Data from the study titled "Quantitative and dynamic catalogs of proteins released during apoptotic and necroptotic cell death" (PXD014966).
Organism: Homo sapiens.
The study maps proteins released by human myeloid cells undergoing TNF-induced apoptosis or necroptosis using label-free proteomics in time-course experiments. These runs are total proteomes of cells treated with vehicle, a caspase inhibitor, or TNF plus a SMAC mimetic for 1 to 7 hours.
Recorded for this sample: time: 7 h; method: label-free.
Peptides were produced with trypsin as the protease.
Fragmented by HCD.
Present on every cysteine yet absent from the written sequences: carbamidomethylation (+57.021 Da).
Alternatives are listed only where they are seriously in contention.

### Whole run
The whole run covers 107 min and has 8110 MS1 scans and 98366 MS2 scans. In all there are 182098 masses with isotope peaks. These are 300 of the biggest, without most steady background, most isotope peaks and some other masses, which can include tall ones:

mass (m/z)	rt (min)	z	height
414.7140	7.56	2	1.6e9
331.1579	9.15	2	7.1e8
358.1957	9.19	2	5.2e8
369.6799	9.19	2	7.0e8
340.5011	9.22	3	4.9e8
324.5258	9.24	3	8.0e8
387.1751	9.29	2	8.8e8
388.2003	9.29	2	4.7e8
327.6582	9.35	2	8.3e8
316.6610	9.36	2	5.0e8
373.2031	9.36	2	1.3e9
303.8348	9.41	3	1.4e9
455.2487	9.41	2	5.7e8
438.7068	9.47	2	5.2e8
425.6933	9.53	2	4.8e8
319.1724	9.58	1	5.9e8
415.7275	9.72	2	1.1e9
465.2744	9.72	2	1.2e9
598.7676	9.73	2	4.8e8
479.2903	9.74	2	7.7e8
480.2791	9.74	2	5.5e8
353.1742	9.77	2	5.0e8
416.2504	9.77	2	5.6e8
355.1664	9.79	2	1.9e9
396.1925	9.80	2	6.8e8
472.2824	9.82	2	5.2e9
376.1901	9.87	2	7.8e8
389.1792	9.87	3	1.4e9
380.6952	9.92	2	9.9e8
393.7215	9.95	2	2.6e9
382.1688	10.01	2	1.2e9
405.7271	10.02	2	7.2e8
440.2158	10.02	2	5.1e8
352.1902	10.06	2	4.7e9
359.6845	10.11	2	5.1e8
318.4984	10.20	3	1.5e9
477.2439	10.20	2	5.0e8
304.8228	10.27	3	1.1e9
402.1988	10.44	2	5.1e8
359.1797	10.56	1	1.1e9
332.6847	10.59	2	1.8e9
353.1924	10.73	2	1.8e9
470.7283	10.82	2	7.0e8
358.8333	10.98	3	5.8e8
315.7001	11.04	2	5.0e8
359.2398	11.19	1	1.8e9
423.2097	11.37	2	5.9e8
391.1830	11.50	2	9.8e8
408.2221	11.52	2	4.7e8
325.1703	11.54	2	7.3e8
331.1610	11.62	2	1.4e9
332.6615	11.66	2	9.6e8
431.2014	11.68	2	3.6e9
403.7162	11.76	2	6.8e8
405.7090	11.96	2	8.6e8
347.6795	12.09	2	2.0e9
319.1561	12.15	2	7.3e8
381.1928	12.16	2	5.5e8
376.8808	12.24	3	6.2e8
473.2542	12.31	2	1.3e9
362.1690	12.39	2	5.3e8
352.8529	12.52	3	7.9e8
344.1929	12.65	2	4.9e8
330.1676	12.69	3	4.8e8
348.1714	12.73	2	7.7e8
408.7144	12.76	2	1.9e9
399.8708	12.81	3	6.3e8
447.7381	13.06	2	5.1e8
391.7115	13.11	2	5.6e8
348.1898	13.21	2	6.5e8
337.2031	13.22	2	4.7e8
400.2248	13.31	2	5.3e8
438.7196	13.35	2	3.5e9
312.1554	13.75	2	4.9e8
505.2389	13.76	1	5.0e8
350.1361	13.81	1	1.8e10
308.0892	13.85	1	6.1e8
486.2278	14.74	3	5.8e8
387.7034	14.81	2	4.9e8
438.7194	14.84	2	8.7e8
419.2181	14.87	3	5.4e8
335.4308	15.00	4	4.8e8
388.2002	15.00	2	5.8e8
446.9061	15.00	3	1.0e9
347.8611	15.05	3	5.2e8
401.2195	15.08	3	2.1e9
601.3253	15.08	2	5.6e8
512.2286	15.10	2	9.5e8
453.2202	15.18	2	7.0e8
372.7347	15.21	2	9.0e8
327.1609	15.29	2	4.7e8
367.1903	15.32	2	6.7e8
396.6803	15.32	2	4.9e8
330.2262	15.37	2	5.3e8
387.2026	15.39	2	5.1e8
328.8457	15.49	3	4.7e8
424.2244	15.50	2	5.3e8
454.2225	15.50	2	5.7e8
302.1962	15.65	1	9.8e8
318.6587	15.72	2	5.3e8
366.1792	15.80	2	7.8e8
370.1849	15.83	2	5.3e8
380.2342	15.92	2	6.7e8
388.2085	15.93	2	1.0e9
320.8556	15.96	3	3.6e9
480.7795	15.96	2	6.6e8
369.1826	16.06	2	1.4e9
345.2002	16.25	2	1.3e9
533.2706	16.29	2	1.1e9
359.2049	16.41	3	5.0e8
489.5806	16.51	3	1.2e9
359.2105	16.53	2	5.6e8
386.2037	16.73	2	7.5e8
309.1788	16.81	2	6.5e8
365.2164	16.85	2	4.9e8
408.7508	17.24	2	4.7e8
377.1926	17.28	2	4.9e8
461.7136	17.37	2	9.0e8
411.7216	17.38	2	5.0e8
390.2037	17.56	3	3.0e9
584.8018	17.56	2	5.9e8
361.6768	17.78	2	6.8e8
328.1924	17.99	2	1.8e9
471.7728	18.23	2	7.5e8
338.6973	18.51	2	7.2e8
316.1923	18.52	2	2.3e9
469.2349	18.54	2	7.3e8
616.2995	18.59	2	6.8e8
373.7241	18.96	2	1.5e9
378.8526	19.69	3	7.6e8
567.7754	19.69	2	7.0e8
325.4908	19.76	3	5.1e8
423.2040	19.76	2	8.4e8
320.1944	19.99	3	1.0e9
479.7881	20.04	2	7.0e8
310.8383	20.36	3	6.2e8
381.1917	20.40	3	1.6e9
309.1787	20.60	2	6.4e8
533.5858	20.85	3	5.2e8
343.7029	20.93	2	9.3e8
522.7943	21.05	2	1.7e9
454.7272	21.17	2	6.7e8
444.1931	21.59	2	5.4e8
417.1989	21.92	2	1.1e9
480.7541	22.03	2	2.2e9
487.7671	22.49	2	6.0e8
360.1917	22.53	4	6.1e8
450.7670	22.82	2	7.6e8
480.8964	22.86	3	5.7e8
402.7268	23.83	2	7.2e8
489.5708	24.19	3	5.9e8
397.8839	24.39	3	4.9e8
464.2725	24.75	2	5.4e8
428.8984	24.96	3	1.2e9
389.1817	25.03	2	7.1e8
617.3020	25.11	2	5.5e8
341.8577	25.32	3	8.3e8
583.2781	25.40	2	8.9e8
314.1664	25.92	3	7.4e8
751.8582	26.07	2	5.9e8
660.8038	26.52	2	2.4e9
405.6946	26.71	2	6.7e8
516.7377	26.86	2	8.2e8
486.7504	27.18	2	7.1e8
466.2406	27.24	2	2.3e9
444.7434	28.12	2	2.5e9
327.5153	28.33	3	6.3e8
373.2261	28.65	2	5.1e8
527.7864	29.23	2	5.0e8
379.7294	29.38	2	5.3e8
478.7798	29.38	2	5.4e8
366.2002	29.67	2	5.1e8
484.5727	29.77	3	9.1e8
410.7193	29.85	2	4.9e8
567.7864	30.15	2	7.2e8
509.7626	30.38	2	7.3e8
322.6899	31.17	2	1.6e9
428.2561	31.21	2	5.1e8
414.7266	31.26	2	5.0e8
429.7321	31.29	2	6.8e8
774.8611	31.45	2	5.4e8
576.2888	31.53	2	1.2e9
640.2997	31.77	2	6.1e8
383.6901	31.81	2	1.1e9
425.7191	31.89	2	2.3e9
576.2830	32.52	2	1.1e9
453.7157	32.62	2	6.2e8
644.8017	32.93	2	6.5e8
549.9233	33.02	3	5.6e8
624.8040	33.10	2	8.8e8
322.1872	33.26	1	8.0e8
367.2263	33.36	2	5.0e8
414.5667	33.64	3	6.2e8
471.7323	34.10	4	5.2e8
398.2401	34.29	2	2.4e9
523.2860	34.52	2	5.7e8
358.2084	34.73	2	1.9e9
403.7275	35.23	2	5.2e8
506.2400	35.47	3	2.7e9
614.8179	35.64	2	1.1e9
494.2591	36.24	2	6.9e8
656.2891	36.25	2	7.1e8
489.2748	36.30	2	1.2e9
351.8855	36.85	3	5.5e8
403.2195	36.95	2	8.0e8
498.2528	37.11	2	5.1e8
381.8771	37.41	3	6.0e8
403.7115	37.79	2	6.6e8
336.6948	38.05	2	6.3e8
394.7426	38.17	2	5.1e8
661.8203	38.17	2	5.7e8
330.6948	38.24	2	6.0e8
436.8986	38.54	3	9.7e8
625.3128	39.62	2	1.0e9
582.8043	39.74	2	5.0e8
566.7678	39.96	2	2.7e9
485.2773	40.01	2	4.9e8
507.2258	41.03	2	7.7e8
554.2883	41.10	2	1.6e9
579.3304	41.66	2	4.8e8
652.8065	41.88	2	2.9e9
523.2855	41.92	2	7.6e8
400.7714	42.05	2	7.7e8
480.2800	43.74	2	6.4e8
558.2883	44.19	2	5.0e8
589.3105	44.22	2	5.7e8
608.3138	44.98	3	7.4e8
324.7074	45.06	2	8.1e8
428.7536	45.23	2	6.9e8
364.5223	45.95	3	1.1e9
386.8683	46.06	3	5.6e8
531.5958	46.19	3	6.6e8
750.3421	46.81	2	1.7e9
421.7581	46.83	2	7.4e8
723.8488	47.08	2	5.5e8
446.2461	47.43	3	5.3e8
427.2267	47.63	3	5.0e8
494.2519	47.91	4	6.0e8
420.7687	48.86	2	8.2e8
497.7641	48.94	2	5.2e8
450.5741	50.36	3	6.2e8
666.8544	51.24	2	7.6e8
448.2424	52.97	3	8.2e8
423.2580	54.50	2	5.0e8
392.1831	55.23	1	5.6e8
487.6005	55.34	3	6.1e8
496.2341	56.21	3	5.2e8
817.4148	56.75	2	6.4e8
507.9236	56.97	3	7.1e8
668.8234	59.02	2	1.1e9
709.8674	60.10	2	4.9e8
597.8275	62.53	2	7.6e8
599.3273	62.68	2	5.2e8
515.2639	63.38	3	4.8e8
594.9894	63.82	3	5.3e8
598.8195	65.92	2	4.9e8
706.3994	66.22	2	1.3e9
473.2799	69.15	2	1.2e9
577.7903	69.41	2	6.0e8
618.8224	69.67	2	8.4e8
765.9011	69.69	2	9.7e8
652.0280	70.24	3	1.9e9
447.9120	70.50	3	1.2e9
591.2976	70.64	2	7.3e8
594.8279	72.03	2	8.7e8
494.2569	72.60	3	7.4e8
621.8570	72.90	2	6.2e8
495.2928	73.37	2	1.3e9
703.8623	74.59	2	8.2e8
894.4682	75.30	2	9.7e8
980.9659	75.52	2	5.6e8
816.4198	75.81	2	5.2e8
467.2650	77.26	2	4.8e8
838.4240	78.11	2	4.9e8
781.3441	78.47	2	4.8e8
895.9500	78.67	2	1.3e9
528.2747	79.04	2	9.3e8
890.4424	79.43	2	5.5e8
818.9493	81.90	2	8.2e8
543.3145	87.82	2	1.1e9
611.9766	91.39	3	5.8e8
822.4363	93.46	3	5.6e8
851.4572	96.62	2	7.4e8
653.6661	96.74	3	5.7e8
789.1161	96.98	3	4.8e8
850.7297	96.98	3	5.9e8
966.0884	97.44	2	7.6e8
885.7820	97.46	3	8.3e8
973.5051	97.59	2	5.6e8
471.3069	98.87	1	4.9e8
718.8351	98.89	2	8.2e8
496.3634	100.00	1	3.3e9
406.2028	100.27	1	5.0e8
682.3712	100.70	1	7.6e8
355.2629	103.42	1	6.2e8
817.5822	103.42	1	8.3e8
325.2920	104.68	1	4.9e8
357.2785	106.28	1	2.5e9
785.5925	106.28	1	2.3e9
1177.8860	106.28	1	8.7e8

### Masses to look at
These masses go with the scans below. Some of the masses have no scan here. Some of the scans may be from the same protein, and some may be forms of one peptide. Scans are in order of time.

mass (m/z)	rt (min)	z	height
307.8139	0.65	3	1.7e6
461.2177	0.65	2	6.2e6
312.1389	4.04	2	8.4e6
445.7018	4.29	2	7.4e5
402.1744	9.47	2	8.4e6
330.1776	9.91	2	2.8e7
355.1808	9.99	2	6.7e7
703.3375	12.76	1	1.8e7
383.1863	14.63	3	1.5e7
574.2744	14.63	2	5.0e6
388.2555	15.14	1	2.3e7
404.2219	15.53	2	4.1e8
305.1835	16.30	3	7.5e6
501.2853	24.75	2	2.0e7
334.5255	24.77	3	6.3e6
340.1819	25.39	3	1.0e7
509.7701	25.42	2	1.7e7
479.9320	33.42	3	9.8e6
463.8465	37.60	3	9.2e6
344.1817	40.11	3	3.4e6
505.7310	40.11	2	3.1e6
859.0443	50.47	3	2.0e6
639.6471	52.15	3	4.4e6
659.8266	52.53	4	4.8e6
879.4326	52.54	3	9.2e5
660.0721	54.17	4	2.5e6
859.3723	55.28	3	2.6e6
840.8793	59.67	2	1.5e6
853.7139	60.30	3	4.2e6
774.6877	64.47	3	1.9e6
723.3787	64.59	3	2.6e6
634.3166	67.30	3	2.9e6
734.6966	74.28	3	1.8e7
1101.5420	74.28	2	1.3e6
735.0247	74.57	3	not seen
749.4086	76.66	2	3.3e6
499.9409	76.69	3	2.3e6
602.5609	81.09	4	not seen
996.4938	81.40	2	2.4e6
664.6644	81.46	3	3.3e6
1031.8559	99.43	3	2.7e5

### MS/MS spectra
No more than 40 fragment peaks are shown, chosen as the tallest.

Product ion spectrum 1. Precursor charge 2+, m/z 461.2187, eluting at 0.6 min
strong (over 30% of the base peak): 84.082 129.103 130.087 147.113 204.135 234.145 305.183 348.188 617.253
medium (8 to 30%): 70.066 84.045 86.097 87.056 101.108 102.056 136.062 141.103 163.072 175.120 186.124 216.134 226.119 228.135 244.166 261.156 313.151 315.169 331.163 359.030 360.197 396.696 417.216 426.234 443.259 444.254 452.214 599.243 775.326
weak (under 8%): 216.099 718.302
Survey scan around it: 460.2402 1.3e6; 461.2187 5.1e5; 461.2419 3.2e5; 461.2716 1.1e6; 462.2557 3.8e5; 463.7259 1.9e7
First choice: ERESDTGK
Chance of being right: 0.98
Fragment annotation: y1 147.113 | y2 204.135 | y3 305.183 | y7^2 396.696 | b5 617.253 | b6 718.302 | b7 775.326 | y1-H2O 129.103 | y1-NH3 130.087 | y2-H2O 186.124 | b5-H2O 599.243 | a1 102.056 | precursor-H2O^2 452.214 | imm E-H2O 84.045 | imm K-NH3 84.082 | imm K 101.108

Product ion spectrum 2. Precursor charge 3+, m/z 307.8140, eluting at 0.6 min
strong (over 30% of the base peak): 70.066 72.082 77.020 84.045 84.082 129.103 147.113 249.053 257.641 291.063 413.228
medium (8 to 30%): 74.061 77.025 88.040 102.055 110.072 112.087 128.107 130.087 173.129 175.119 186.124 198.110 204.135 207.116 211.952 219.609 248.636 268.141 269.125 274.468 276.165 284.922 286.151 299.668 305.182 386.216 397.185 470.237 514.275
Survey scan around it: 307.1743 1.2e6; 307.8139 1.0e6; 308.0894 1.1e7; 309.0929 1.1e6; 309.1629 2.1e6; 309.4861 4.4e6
The same neutral mass as scan 1, at another charge and at about the same time. The peaks in common include that scan's y1, y2 and y3.
First choice: ERESDTGK
Chance of being right: 0.95
Fragment annotation: y1 147.113 | y1^2 74.061 | y2 204.135 | y3 305.182 | b2 286.151 | y1-H2O 129.103 | y1-NH3 130.087 | y2-H2O 186.124 | b2-H2O 268.141 | b2-NH3 269.125 | b3-H2O 397.185 | a1 102.055 | imm E-H2O 84.045 | imm K-NH3 84.082 | imm D 88.040 | imm R-NH3 112.087

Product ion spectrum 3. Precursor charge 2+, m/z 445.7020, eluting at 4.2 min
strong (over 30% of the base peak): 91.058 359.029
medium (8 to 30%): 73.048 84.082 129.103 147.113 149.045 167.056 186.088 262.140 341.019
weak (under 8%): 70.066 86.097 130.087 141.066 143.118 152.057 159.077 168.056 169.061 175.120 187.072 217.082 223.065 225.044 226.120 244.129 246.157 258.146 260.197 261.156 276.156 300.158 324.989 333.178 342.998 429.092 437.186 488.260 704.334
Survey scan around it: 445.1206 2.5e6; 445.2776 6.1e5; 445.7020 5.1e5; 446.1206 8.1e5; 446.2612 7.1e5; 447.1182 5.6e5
First choice: ADSENQAR
Chance of being right: 0.90
Fragment annotation: y1 175.120 | y2 246.157 | y4 488.260 | y6 704.334 | b2 187.072 | b2-H2O 169.061 | a2 159.077 | precursor-NH3^2 437.186

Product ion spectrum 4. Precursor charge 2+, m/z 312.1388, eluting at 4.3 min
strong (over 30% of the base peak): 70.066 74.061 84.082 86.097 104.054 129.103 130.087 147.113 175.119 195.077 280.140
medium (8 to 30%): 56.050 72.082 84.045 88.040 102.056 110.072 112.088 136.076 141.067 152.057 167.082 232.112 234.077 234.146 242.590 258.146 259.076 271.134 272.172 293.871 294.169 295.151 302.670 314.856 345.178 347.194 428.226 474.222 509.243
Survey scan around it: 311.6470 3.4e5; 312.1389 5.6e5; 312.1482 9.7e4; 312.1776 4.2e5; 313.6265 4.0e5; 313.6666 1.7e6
First choice: unknown

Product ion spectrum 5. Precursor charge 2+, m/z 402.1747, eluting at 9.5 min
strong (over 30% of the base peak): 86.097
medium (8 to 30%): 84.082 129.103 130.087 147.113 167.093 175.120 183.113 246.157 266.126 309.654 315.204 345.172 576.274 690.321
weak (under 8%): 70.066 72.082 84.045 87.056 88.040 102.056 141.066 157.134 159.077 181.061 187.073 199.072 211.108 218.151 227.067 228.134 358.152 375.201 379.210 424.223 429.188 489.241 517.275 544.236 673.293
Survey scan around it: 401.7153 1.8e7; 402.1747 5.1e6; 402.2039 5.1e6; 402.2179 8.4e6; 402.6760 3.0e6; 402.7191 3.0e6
First choice: EDEDPAK
Chance of being right: 0.90
Fragment annotation: y1 147.113 | y2 218.151 | y3 315.204 | y1-H2O 129.103 | y1-NH3 130.087 | b2-H2O 227.067 | a1 102.056 | imm P 70.066 | imm E-H2O 84.045 | imm K-NH3 84.082 | imm D 88.040

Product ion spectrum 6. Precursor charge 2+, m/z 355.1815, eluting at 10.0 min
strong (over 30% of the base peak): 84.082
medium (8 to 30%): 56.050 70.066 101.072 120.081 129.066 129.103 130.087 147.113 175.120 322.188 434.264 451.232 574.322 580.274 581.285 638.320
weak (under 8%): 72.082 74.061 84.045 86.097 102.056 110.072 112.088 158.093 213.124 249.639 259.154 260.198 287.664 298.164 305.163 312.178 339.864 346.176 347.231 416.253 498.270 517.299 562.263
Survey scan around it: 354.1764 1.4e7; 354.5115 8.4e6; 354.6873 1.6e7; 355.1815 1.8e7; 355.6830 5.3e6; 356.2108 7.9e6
First choice: AGM(ox)SSLK
Chance of being right: 0.99
Fragment annotation: y1 147.113 | y2 260.198 | y3 347.231 | y4 434.264 | y6 638.320 | b2 129.066 | y1-H2O 129.103 | y1-NH3 130.087 | y4-H2O 416.253 | y5-CH4SO 517.299 | y6-CH4SO 574.322 | a2 101.072 | precursor-H2O^2 346.176 | imm K-NH3 84.082 | imm L/I 86.097

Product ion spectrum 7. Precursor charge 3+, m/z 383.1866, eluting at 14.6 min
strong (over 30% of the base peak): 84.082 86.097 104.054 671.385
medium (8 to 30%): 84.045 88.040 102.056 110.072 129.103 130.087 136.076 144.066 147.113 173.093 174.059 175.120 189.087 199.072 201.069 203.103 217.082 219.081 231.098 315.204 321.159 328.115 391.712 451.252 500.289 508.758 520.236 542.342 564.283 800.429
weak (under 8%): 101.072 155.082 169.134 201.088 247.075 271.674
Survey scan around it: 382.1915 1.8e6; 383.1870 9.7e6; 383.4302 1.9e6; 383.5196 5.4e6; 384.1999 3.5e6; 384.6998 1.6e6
First choice: MDTEEARPAK
Chance of being right: 0.99
Fragment annotation: y1 147.113 | y3 315.204 | y5 542.342 | y5^2 271.674 | y6 671.385 | y7 800.429 | y9^2 508.758 | b2 247.075 | y1-H2O 129.103 | y1-NH3 130.087 | y7-H2O^2 391.712 | a2 219.081 | imm E-H2O 84.045 | imm K-NH3 84.082 | imm D 88.040 | imm E 102.056 | imm M 104.054

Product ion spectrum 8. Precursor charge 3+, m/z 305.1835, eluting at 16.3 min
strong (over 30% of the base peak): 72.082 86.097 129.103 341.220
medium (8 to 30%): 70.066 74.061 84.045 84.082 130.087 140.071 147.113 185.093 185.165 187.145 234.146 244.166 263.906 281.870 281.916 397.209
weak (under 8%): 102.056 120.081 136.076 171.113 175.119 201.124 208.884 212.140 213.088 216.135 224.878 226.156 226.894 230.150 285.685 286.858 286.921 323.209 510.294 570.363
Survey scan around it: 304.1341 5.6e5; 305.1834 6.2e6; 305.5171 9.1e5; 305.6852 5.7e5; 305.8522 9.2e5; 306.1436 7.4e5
First choice: ETITKPPK
Chance of being right: 0.98
Fragment annotation: y1 147.113 | y1^2 74.061 | y2 244.166 | y3 341.220 | y3^2 171.113 | y5 570.363 | y5^2 285.685 | y1-H2O 129.103 | y1-NH3 130.087 | y2-H2O 226.156 | y3-H2O 323.209 | b2-H2O 213.088 | a1 102.056 | int(TK-H2O) 212.140 | int(TK) 230.150 | imm P 70.066 | imm E-H2O 84.045 | imm K-NH3 84.082 | imm L/I 86.097

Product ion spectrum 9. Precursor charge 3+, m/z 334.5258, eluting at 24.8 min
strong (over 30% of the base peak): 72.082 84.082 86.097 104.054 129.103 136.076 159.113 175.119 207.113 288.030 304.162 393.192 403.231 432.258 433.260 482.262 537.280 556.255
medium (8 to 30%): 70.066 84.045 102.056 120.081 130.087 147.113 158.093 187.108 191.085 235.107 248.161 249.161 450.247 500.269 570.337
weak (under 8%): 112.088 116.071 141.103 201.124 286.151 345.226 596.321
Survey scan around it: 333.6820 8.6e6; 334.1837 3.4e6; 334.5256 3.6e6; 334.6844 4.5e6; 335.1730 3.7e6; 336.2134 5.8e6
First choice: KIEEVVER
Chance of being right: 0.99
Fragment annotation: y1 175.119 | y2 304.162 | y3 403.231 | b4 500.269 | y1-NH3 158.093 | y2-H2O 286.151 | b4-H2O 482.262 | imm V 72.082 | imm E-H2O 84.045 | imm K-NH3 84.082 | imm L/I 86.097 | imm E 102.056 | imm R-NH3 112.088

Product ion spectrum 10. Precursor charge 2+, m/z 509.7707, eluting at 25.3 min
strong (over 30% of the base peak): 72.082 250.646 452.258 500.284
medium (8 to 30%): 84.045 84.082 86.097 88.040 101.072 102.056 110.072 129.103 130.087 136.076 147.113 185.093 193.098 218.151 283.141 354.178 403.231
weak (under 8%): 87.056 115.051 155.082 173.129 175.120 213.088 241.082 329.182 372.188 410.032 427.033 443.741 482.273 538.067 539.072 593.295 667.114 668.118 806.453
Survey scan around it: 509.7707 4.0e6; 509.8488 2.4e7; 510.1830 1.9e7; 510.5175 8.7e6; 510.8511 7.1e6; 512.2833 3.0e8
First choice: DPSFRPTAK
Chance of being right: 0.98
Fragment annotation: y1 147.113 | y2 218.151 | y7 806.453 | y8^2 452.258 | b2 213.088 | y1-H2O 129.103 | y1-NH3 130.087 | y8-NH3^2 443.741 | a1 88.040 | a2 185.093 | imm K-NH3 84.082

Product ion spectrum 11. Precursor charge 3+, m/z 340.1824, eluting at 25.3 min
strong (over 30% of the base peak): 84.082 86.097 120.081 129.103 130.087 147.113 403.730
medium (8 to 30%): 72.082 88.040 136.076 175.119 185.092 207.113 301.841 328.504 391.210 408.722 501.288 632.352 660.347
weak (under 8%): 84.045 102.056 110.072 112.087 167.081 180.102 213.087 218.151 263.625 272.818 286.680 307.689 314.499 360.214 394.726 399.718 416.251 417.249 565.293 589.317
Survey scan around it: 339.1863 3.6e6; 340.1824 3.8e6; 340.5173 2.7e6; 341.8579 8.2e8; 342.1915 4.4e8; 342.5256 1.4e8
Same neutral mass as scan 10, at another charge and at about the same time. Recurring here: scan 10's b2, y1 and y2.
First choice: DPSFRPTAK
Chance of being right: 0.99
Fragment annotation: y1 147.113 | y2 218.151 | y4 416.251 | y5^2 286.680 | y6^2 360.214 | y7^2 403.730 | y8^3 301.841 | b2 213.087 | y1-H2O 129.103 | y1-NH3 130.087 | y7-H2O^2 394.726 | a1 88.040 | a2 185.092 | int(SFR) 391.210 | imm K-NH3 84.082 | imm R-NH3 112.087 | imm F 120.081

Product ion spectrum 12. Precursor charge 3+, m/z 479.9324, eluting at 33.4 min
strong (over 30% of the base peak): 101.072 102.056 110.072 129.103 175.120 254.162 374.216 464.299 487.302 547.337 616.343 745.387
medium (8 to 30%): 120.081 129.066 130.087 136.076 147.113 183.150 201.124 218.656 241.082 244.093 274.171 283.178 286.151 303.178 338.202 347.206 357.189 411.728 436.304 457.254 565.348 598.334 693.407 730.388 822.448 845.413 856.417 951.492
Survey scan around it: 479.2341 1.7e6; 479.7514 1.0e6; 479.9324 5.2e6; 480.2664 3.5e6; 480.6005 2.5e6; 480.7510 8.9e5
First choice: PRPLTQEEIAQR
Chance of being right: 0.99
Fragment annotation: y1 175.120 | y2 303.178 | y3 374.216 | y4 487.302 | y5 616.343 | y6 745.387 | b2 254.162 | b4 464.299 | b5 565.348 | b5^2 283.178 | b6 693.407 | b6^2 347.206 | b7 822.448 | b7^2 411.728 | b8 951.492 | y2-NH3 286.151 | y3-NH3 357.189 | y5-H2O 598.334 | y7-NH3 856.417 | b5-H2O 547.337 | b5-H2O^2 274.171 | b6-H2O^2 338.202 | a4 436.304 | imm Q 101.072 | imm E 102.056

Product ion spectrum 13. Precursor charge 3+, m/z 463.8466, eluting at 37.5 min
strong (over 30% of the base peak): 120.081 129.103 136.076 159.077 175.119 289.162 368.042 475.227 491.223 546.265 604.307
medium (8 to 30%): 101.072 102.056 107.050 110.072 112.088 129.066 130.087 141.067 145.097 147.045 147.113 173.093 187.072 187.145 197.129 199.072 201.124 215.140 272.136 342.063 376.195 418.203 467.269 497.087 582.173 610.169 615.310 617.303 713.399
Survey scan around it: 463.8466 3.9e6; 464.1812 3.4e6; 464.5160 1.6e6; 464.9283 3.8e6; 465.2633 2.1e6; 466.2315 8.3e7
First choice: DAQELYAAGENR + an iron(III) ion in place of three protons (+52.911 Da) (site open)
Chance of being right: 0.90
Fragment annotation: y1 175.119 | y2 289.162 | y3 418.203 | y4 475.227 | y5 546.265 | y6 617.303 | b2 187.072 | b4 497.087 | b5 610.169 | y2-NH3 272.136 | a2 159.077 | a5 582.173 | int(AG) 129.066 | imm Q 101.072 | imm E 102.056 | imm R-NH3 112.088 | imm Y 136.076

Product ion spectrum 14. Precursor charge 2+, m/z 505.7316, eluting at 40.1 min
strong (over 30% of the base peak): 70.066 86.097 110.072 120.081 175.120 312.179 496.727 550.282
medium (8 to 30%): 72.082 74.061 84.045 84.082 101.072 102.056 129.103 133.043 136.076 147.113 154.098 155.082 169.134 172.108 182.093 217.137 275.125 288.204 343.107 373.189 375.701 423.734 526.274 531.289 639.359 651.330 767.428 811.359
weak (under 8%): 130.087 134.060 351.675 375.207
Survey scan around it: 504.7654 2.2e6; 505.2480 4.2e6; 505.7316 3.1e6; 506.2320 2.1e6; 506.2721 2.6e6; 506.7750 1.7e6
First choice: QACTPMFR
Chance of being right: 0.99
Fragment annotation: y1 175.120 | y4 550.282 | y5 651.330 | y6 811.359 | b2-H2O 182.093 | b3-NH3 343.107 | a1 101.072 | a2 172.108 | precursor-H2O^2 496.727 | imm P 70.066 | imm T 74.061 | imm Q-NH3 84.045 | imm F 120.081 | imm C(cam) 133.043

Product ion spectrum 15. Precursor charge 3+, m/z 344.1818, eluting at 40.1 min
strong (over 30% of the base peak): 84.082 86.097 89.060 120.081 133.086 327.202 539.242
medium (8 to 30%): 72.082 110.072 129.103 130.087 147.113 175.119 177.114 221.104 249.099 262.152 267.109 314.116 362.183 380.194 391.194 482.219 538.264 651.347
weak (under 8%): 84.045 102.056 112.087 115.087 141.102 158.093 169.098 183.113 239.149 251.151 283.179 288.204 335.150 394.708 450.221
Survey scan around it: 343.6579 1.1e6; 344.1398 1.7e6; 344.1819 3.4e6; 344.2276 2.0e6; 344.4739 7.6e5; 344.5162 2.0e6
First choice: LEHLFESR
Chance of being right: 0.99
Fragment annotation: y1 175.119 | y2 262.152 | y3 391.194 | y4 538.264 | y5 651.347 | y6^2 394.708 | b3 380.194 | y1-NH3 158.093 | y7-H2O^2 450.221 | b3-H2O 362.183 | int(EH-H2O) 249.099 | int(HL) 251.151 | int(EH) 267.109 | imm E-H2O 84.045 | imm L/I 86.097 | imm E 102.056 | imm H 110.072 | imm R-NH3 112.087 | imm F 120.081

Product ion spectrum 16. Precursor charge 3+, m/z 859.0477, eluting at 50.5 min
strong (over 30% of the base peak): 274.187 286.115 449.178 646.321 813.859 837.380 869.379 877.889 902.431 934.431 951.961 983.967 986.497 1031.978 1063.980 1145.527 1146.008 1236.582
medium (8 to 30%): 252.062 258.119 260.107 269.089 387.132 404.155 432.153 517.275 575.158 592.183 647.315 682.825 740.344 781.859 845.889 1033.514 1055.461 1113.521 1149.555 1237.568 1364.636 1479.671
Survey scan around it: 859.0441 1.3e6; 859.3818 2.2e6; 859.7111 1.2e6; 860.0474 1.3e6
First choice: NGNYCVLQM(ox)DQSYKPDENEVR
Chance of being right: 0.99
Fragment annotation: y2 274.187 | y4 517.275 | y5 646.321 | y8 986.497 | y9 1149.555 | y10 1236.582 | y11 1364.636 | y11^2 682.825 | y12 1479.671 | y12^2 740.344 | y13^2 813.859 | y14^2 877.889 | y15^2 934.431 | y16^2 983.967 | y17^2 1063.980 | y18^2 1145.527 | b3 286.115 | b4 449.178 | y13-CH4SO^2 781.859 | y14-CH4SO^2 845.889 | y14-NH3^2 869.379 | y15-CH4SO^2 902.431 | y16-CH4SO^2 951.961 | y17-CH4SO^2 1031.978 | y17-NH3^2 1055.461 | y18-CH4SO^2 1113.521 | b3-NH3 269.089 | b4-NH3 432.153 | b5-NH3 592.183 | a3 258.119 | int(CV) 260.107

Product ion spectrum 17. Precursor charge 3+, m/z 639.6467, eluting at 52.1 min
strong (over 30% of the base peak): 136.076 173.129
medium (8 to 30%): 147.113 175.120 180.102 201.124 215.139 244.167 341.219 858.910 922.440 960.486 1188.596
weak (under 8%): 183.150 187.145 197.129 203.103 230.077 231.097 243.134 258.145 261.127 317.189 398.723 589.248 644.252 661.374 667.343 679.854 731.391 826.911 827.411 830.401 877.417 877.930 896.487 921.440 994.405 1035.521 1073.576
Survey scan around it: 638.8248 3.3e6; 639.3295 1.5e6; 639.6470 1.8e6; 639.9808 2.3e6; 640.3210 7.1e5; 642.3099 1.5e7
First choice: SLGGDEGLDITQDM(ox)KPPK
Chance of being right: 0.99
Fragment annotation: y1 147.113 | y2 244.167 | y3 341.219 | y8 960.486 | y9 1073.576 | y10 1188.596 | y12^2 679.854 | y15^2 830.401 | y16^2 858.910 | b2 201.124 | b3 258.145 | y8-CH4SO 896.487 | y16-CH4SO^2 826.911 | a2 173.129 | int(IT-CO) 187.145 | int(IT-H2O) 197.129 | int(IT) 215.139 | int(GGD) 230.077 | y16-CH4SO^2 13C 827.411

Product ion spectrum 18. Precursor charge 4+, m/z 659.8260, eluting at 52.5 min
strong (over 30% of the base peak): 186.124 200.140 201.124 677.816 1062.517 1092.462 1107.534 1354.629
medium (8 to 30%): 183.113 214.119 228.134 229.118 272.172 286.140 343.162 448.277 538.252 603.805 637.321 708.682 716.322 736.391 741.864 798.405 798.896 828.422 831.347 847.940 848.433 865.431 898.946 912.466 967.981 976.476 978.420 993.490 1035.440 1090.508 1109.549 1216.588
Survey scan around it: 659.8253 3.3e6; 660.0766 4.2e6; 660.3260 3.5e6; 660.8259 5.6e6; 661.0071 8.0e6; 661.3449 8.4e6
First choice: NIDGIGDQEVIKPENGEHQDSTLK
Chance of being right: 0.90
Fragment annotation: y4 448.277 | y7 828.422 | y12 1354.629 | y12^2 677.816 | y13^2 741.864 | y14^2 798.405 | y15^2 847.940 | y16^2 912.466 | y19^2 1062.517 | y19^3 708.682 | b2 228.134 | b3 343.162 | y17-NH3^2 967.981 | a2 200.140
Likely co-fragmented peptide: DLGGFDEDAEPR/2 at m/z 660.79, with b2 229.118 | y2 272.172 | b3 286.140 | y6 716.322 | y7 831.347 | y8 978.420 | y9 1035.440 | y10 1092.462

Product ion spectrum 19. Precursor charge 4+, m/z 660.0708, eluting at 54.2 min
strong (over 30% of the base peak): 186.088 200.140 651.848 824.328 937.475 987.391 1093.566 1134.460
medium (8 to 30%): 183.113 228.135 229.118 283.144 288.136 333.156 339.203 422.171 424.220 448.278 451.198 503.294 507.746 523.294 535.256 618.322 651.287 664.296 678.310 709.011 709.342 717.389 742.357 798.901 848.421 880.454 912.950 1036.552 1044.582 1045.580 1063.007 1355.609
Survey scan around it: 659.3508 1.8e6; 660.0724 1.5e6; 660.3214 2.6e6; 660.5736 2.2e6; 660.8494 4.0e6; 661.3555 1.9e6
Relative to scan 18, the neutral mass is about 0.98 Da heavier. Shared peaks include that scan's b2 and y4. Moved by the same mass, divided by the ion's charge: scan 18's y12 to 1355.609, y12^2 to 678.310, y13^2 to 742.357, y14^2 to 798.901, y15^2 to 848.421.
First choice: NIDGIGDQEVIKPEN(deam)GEHQDSTLK
Chance of being right: 0.85
Alternative assignments: none of these 0.15
Fragment annotation: y4 448.278 | y9^2 507.746 | y12 1355.609 | y12^2 678.310 | y13^2 742.357 | y14^2 798.901 | y15^2 848.421 | y16^2 912.950 | y19^2 1063.007 | y19^3 709.011 | b2 228.135 | a2 200.140 | y19^3 13C 709.342

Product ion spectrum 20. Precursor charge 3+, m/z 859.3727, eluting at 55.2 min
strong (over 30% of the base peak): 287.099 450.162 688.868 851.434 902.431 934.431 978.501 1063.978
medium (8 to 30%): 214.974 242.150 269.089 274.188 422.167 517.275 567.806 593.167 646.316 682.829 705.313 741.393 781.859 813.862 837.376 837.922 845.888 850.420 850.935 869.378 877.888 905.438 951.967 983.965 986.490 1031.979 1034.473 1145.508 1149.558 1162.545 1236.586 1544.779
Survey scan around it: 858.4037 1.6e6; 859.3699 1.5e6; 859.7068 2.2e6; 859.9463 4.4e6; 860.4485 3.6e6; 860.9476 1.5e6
Relative to scan 16, this peptide measures about 0.97 Da heavier. The peaks in common include scan 16's y10, y11^2, y13^2, y14^2, y15^2, y16^2, y17^2 and y18^2. Moved by the same mass: that scan's b3 to 287.099, b4 to 450.162.
First choice: N(deam)GNYCVLQM(ox)DQSYKPDENEVR
Chance of being right: 0.80
Alternative assignments: NGN(deam)YCVLQM(ox)DQSYKPDENEVR 0.15
Fragment annotation for the first candidate: y2 274.188 | y4 517.275 | y5 646.316 | y8 986.490 | y9 1149.558 | y10 1236.586 | y11^2 682.829 | y13^2 813.862 | y14^2 877.888 | y15^2 934.431 | y16^2 983.965 | y17^2 1063.978 | y18^2 1145.508 | b3 287.099 | b4 450.162 | y13-CH4SO^2 781.859 | y14-CH4SO^2 845.888 | y14-NH3^2 869.378 | y15-CH4SO^2 902.431 | y16-CH4SO^2 951.967 | y17-CH4SO^2 1031.979 | b3-H2O 269.089 | b5-NH3 593.167 | a4 422.167 | int(LQ) 242.150

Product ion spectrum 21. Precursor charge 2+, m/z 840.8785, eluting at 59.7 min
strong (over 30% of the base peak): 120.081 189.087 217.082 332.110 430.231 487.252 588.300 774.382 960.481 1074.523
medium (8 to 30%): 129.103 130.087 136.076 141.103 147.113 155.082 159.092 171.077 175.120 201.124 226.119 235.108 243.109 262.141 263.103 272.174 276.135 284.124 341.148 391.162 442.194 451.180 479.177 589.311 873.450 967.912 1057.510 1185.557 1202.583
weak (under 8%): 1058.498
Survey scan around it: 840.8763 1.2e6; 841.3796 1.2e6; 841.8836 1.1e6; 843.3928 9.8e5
First choice: SEDFQNSVWTGPADK
Chance of being right: 0.99
Fragment annotation: y1 147.113 | y2 262.141 | y4 430.231 | y5 487.252 | y6 588.300 | y7 774.382 | y8 873.450 | y9 960.481 | y10 1074.523 | y11 1202.583 | b2 217.082 | b3 332.110 | b4 479.177 | y1-H2O 129.103 | y1-NH3 130.087 | y11-NH3 1185.557 | a2 189.087 | int(GP) 155.082 | int(GPA) 226.119 | int(DF-CO) 235.108 | int(QN) 243.109 | int(DF) 263.103 | int(FQ) 276.135 | int(PAD) 284.124 | int(GPAD) 341.148 | int(DFQ) 391.162 | imm F 120.081 | imm W 159.092

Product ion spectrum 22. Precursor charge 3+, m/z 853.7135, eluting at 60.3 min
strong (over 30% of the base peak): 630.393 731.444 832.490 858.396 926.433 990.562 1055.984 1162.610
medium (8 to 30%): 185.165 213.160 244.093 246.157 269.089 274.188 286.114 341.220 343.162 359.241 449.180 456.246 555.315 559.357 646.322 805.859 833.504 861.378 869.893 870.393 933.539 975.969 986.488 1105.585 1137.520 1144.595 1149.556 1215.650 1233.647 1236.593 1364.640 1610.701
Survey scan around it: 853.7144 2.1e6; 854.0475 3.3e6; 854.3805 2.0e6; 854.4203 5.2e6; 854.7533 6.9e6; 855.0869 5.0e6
Against scan 16, the neutral mass is about 16.00 Da lighter. The peaks in common include scan 16's b3, b4, y2, y5, y8, y9, y10 and y11. Moved by the same mass, divided by the ion's charge: that scan's y13^2 to 805.859, y14^2 to 869.893, y15^2 to 926.433, y16^2 to 975.969, y17^2 to 1055.984.
First choice: NGNYCVLQMDQSYKPDENEVR
Chance of being right: 0.99
Fragment annotation: y2 274.188 | y5 646.322 | y7 858.396 | y8 986.488 | y9 1149.556 | y10 1236.593 | y11 1364.640 | y13 1610.701 | y13^2 805.859 | y14^2 869.893 | y15^2 926.433 | y16^2 975.969 | y17^2 1055.984 | y18^2 1137.520 | b3 286.114 | b4 449.180 | y14-NH3^2 861.378 | b3-NH3 269.089 | int(VL-CO) 185.165 | int(VL) 213.160 | int(DQ) 244.093 | int(VLQ) 341.220 | int(NEV) 343.162 | y14^2 13C 870.393

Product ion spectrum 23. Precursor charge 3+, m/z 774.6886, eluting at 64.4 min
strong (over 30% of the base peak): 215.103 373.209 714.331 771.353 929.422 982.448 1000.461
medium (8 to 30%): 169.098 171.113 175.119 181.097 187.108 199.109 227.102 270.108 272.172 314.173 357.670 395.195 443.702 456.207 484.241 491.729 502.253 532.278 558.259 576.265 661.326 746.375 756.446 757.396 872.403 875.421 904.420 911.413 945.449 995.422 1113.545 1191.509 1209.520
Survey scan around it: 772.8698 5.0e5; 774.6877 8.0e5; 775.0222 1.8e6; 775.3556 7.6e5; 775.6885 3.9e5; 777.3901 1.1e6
First choice: VDPTYGLESSCIAGTGPDEPEK
Chance of being right: 0.99
Fragment annotation: y3 373.209 | y3^2 187.108 | y4 502.253 | y6 714.331 | y6^2 357.670 | y7 771.353 | y8 872.403 | y9 929.422 | y10 1000.461 | y11 1113.545 | b2 215.103 | b5 576.265 | b7 746.375 | b8 875.421 | b11 1209.520 | y4-H2O 484.241 | y9-H2O 911.413 | y9-H2O^2 456.207 | y10-H2O 982.448 | y10-H2O^2 491.729 | b4-H2O 395.195 | b5-H2O 558.259 | b11-H2O 1191.509 | int(GL) 171.113 | int(PT-H2O) 181.097 | int(PT) 199.109 | int(EP) 227.102 | int(GPD) 270.108 | int(PTYGL) 532.278 | int(PTYGLE) 661.326

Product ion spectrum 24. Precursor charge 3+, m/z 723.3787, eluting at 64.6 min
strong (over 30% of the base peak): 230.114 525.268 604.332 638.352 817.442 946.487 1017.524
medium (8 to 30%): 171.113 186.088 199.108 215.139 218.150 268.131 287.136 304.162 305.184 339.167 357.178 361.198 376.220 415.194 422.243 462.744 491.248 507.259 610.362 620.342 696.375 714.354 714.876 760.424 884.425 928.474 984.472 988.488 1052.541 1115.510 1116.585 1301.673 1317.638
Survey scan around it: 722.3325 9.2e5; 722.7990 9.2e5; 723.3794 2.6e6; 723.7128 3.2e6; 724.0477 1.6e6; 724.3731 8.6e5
First choice: PTSAPAITQGQVAEGGVLDASAK
Chance of being right: 0.99
Fragment annotation: y2 218.150 | y3 305.184 | y4 376.220 | y5 491.248 | y6 604.332 | y8 760.424 | y9 817.442 | y10 946.487 | y11 1017.524 | y12 1116.585 | y14 1301.673 | b2 199.108 | b4 357.178 | b6 525.268 | b7 638.352 | b11 1052.541 | y10-H2O 928.474 | b3-H2O 268.131 | b4-H2O 339.167 | b6-H2O 507.259 | b7-H2O 620.342 | a2 171.113 | a7 610.362 | int(QG) 186.088 | int(IT) 215.139 | int(TQ) 230.114 | int(TQG) 287.136 | int(TQGQ) 415.194

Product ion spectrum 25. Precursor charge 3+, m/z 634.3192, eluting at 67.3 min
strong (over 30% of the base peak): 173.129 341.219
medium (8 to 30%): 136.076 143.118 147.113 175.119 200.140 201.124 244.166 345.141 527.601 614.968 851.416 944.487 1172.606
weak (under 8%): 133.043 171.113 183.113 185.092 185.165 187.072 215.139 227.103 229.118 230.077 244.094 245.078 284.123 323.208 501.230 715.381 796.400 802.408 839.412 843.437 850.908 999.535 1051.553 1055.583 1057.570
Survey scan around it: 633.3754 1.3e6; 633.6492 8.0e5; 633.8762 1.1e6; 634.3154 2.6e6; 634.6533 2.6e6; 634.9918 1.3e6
Relative to scan 17, this peptide measures about 15.98 Da lighter. The peaks in common include that scan's b2, y1, y2 and y3. Shifted by that mass, divided by the ion's charge: scan 17's y8 to 944.487, y9 to 1057.570, y10 to 1172.606, y16^2 to 850.908.
First choice: SLGGDEGLDITQDMKPPK
Chance of being right: 0.90
Fragment annotation: y1 147.113 | y2 244.166 | y3 341.219 | y3^2 171.113 | y6 715.381 | y7 843.437 | y8 944.487 | y9 1057.570 | y10 1172.606 | y16^2 850.908 | b2 201.124 | y3-H2O 323.208 | b2-H2O 183.113 | a2 173.129 | int(EG) 187.072 | int(IT) 215.139 | int(LD) 229.118 | int(GGD) 230.077 | int(QD) 244.094 | int(DE) 245.078 | int(TQD) 345.141 | y16^2 13C 851.416

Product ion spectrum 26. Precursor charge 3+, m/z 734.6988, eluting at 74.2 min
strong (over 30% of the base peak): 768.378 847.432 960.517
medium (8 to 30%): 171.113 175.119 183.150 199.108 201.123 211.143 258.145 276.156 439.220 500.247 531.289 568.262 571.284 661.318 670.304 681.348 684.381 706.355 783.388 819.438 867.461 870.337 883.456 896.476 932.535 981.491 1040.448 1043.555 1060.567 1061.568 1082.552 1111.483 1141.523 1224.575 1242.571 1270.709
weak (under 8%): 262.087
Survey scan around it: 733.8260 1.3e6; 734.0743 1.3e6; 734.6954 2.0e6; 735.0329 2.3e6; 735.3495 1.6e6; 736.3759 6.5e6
First choice: RVEDAYILTCNVSLEYEK
Chance of being right: 0.99
Fragment annotation: y2 276.156 | y3 439.220 | y4 568.262 | y5 681.348 | y6 768.378 | y8 981.491 | y9 1141.523 | y10 1242.571 | b4 500.247 | b5 571.284 | b7 847.432 | b8 960.517 | b9 1061.568 | b9^2 531.289 | y2-H2O 258.145 | b9-H2O 1043.555 | a7 819.438 | int(SL) 201.123 | int(TC) 262.087

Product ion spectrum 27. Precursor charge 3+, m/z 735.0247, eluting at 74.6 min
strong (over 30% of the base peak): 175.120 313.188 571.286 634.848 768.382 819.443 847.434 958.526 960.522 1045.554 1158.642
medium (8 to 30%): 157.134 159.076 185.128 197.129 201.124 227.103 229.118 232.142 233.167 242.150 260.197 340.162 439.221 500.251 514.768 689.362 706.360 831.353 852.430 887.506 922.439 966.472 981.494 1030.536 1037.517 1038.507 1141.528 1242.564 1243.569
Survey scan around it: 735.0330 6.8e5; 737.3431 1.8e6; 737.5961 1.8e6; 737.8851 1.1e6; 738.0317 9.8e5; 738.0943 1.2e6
First choice: RVEDAYILTCNVSLEYEK isolated at M+1
Chance of being right: 0.30
Alternative assignments: RVEDAYILTCN(deam)VSLEYEK 0.05; none of these 0.65
Fragment annotation for the first candidate: y3 439.221 | y6 768.382 | y8 981.494 | y9 1141.528 | y10 1242.564 | b4 500.251 | b5 571.286 | b7 847.434 | b8 960.522 | a7 819.443 | y10 13C 1243.569

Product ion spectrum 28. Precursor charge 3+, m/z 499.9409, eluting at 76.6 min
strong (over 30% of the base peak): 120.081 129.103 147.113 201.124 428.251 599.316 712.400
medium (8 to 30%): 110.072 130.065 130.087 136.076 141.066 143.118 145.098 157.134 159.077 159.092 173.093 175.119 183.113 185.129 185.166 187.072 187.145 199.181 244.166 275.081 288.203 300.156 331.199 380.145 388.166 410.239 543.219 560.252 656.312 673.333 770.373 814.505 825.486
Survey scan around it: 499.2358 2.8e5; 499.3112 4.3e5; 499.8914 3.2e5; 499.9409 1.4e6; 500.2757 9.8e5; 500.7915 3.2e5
First choice: TAICNLILGNPPSK
Chance of being right: 0.99
Fragment annotation: y1 147.113 | y3 331.199 | y4 428.251 | y6 599.316 | y7 712.400 | y8 825.486 | b2 173.093 | b5 560.252 | b6 673.333 | y1-H2O 129.103 | y1-NH3 130.087 | y4-H2O 410.239 | b5-NH3 543.219 | b6-NH3 656.312 | a2 145.098 | int(AI-CO) 157.134 | int(AI) 185.129 | int(CN) 275.081 | int(ICN) 388.166

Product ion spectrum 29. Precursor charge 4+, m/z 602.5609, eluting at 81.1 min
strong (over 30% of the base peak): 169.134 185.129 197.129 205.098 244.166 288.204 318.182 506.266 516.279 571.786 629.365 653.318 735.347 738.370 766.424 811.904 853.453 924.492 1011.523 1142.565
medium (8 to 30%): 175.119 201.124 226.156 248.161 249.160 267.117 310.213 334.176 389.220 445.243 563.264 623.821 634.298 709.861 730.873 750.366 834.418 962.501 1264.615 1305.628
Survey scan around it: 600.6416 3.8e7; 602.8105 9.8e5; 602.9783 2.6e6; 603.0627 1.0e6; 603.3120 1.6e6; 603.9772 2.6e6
First choice: PVIAAVHGGCIGGGVDLVTACDIR
Chance of being right: 0.90
Fragment annotation: y1 175.119 | y2 288.204 | y4 563.264 | y5 634.298 | y6 735.347 | y7 834.418 | b2 197.129 | b3 310.213 | b10 962.501 | b14^2 623.821 | b16^2 730.873 | a2 169.134

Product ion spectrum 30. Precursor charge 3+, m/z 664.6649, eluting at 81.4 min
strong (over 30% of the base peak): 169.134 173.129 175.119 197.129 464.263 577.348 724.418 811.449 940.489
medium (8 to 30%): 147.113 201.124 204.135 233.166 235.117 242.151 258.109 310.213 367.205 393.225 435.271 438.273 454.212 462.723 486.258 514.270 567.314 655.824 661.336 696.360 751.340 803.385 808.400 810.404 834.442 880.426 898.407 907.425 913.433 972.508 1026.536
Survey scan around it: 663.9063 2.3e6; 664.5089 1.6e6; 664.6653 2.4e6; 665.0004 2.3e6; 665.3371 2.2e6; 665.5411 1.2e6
First choice: PVLQEENNQESFIAFAR
Chance of being right: 0.99
Fragment annotation: y1 175.119 | y3 393.225 | y4 464.263 | y5 577.348 | y6 724.418 | y7 811.449 | y8 940.489 | b2 197.129 | b3 310.213 | b4 438.273 | b5 567.314 | b6 696.360 | b7 810.404 | b8-NH3 907.425 | a2 169.134 | int(LQ) 242.151 | int(QE) 258.109

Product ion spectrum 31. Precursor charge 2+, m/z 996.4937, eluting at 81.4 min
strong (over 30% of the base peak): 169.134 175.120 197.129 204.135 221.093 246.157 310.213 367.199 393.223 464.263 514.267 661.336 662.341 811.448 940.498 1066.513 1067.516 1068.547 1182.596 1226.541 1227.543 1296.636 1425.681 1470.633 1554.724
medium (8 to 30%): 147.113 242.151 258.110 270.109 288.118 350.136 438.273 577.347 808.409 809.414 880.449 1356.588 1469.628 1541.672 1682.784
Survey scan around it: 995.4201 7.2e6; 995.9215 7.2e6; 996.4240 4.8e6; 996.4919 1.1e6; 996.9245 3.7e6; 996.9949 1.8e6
Same neutral mass as scan 30, in a different charge state and at about the same time. Recurring here: scan 30's b3, b4, y1, y3, y4, y5, y7 and y8.
First choice: PVLQEENNQESFIAFAR
Chance of being right: 0.99
Fragment annotation: y1 175.120 | y2 246.157 | y3 393.223 | y4 464.263 | y5 577.347 | y7 811.448 | y8 940.498 | y9 1068.547 | y10 1182.596 | y11 1296.636 | y12 1425.681 | y13 1554.724 | y14 1682.784 | b2 197.129 | b3 310.213 | b4 438.273 | a2 169.134 | int(LQ) 242.151 | int(QE) 258.110

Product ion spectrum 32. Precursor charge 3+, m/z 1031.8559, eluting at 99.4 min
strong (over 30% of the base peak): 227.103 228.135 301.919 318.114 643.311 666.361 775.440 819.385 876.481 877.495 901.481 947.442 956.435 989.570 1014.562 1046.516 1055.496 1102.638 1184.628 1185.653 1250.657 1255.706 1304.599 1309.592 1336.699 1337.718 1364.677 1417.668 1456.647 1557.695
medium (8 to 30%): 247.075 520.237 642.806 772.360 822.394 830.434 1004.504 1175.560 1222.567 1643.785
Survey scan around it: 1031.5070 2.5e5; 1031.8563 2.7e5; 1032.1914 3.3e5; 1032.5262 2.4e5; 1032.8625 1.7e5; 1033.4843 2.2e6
First choice: VQN(deam)GAEQDLVQTLSCLSM(ox)IITPAFAELK
Chance of being right: 0.75
Alternative assignments: VQNGAEQ(deam)DLVQTLSCLSM(ox)IITPAFAELK 0.05; none of these 0.20
Fragment annotation for the first candidate: y7 775.440 | y8 876.481 | y9 989.570 | y10 1102.638 | y12 1336.699 | b2 228.135 | b9 956.435 | b10 1055.496

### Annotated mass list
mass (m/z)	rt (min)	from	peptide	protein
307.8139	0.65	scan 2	ERESDTGK	SMARCC1
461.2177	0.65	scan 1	ERESDTGK	SMARCC1
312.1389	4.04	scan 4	unknown	-
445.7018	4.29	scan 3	ADSENQAR	EFL1
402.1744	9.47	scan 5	EDEDPAK	SMARCC1
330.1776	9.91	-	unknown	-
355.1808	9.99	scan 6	AGM(ox)SSLK	CCT6A (or a close relative)
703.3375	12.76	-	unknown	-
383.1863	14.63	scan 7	MDTEEARPAK	PNO1
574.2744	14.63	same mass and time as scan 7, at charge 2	MDTEEARPAK	PNO1
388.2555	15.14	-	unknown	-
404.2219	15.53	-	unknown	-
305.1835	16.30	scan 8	ETITKPPK	EFL1
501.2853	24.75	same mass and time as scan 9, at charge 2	KIEEVVER	ALDH1B1
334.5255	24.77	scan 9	KIEEVVER	ALDH1B1
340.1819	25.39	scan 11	DPSFRPTAK	STK26
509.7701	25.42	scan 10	DPSFRPTAK	STK26
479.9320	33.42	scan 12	PRPLTQEEIAQR	EFL1
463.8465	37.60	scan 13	DAQELYAAGENR plus an iron(III) ion in place of three protons (+52.911 Da), site not determined	ANXA11
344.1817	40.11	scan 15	LEHLFESR	FHOD1
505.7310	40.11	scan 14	QACTPMFR	SHMT2
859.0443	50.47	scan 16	NGNYCVLQM(ox)DQSYKPDENEVR	ATIC
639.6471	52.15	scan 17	SLGGDEGLDITQDM(ox)KPPK	GINS1
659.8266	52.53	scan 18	NIDGIGDQEVIKPENGEHQDSTLK	UBR7
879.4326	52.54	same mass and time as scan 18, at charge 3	NIDGIGDQEVIKPENGEHQDSTLK	UBR7
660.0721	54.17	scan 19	NIDGIGDQEVIKPEN(deam)GEHQDSTLK	UBR7
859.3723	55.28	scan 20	N(deam)GNYCVLQM(ox)DQSYKPDENEVR (site uncertain)	ATIC
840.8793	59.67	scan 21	SEDFQNSVWTGPADK	EFL1
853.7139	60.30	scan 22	NGNYCVLQMDQSYKPDENEVR	ATIC
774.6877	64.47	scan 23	VDPTYGLESSCIAGTGPDEPEK	SMARCC1
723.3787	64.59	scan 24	PTSAPAITQGQVAEGGVLDASAK	EPB41
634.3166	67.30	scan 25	SLGGDEGLDITQDMKPPK	GINS1
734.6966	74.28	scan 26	RVEDAYILTCNVSLEYEK	CCT6A
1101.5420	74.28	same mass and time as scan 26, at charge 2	RVEDAYILTCNVSLEYEK	CCT6A
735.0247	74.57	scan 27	RVEDAYILTCNVSLEYEK isolated at M+1 (only a guess)	CCT6A, if the peptide is right
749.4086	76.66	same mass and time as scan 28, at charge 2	TAICNLILGNPPSK	PNO1
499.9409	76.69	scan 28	TAICNLILGNPPSK	PNO1
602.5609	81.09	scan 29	PVIAAVHGGCIGGGVDLVTACDIR	ECH1
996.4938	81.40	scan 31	PVLQEENNQESFIAFAR	EFL1
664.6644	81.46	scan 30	PVLQEENNQESFIAFAR	EFL1
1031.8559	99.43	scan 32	VQN(deam)GAEQDLVQTLSCLSM(ox)IITPAFAELK (uncertain)	STK26, if the peptide is right

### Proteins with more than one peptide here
- Scans 1, 2, 5 and 23: 3 peptides of SWI/SNF complex subunit SMARCC1 (SMARCC1, Q92922). These scans cover residues 422-428, 751-772 and 847-854 of its 1105 residues.
- Scans 3, 8, 12, 21, 30 and 31: 5 peptides of Elongation factor-like GTPase 1 (EFL1, Q7Z2Z2). These scans cover residues 430-441, 494-510, 694-701, 840-854 and 1081-1088 of its 1120 residues.
- Scans 6 and 26: 2 peptides of T-complex protein 1 subunit zeta (CCT6A, P40227). These scans cover residues 224-241 and 524-530 of its 531 residues. 1 of the peptides could also come from a close relative. Scan 27 may belong here too.
- Scans 7 and 28: 2 peptides of RNA-binding protein PNO1 (PNO1, Q9NRX1). These scans cover residues 47-56 and 223-236 of its 252 residues.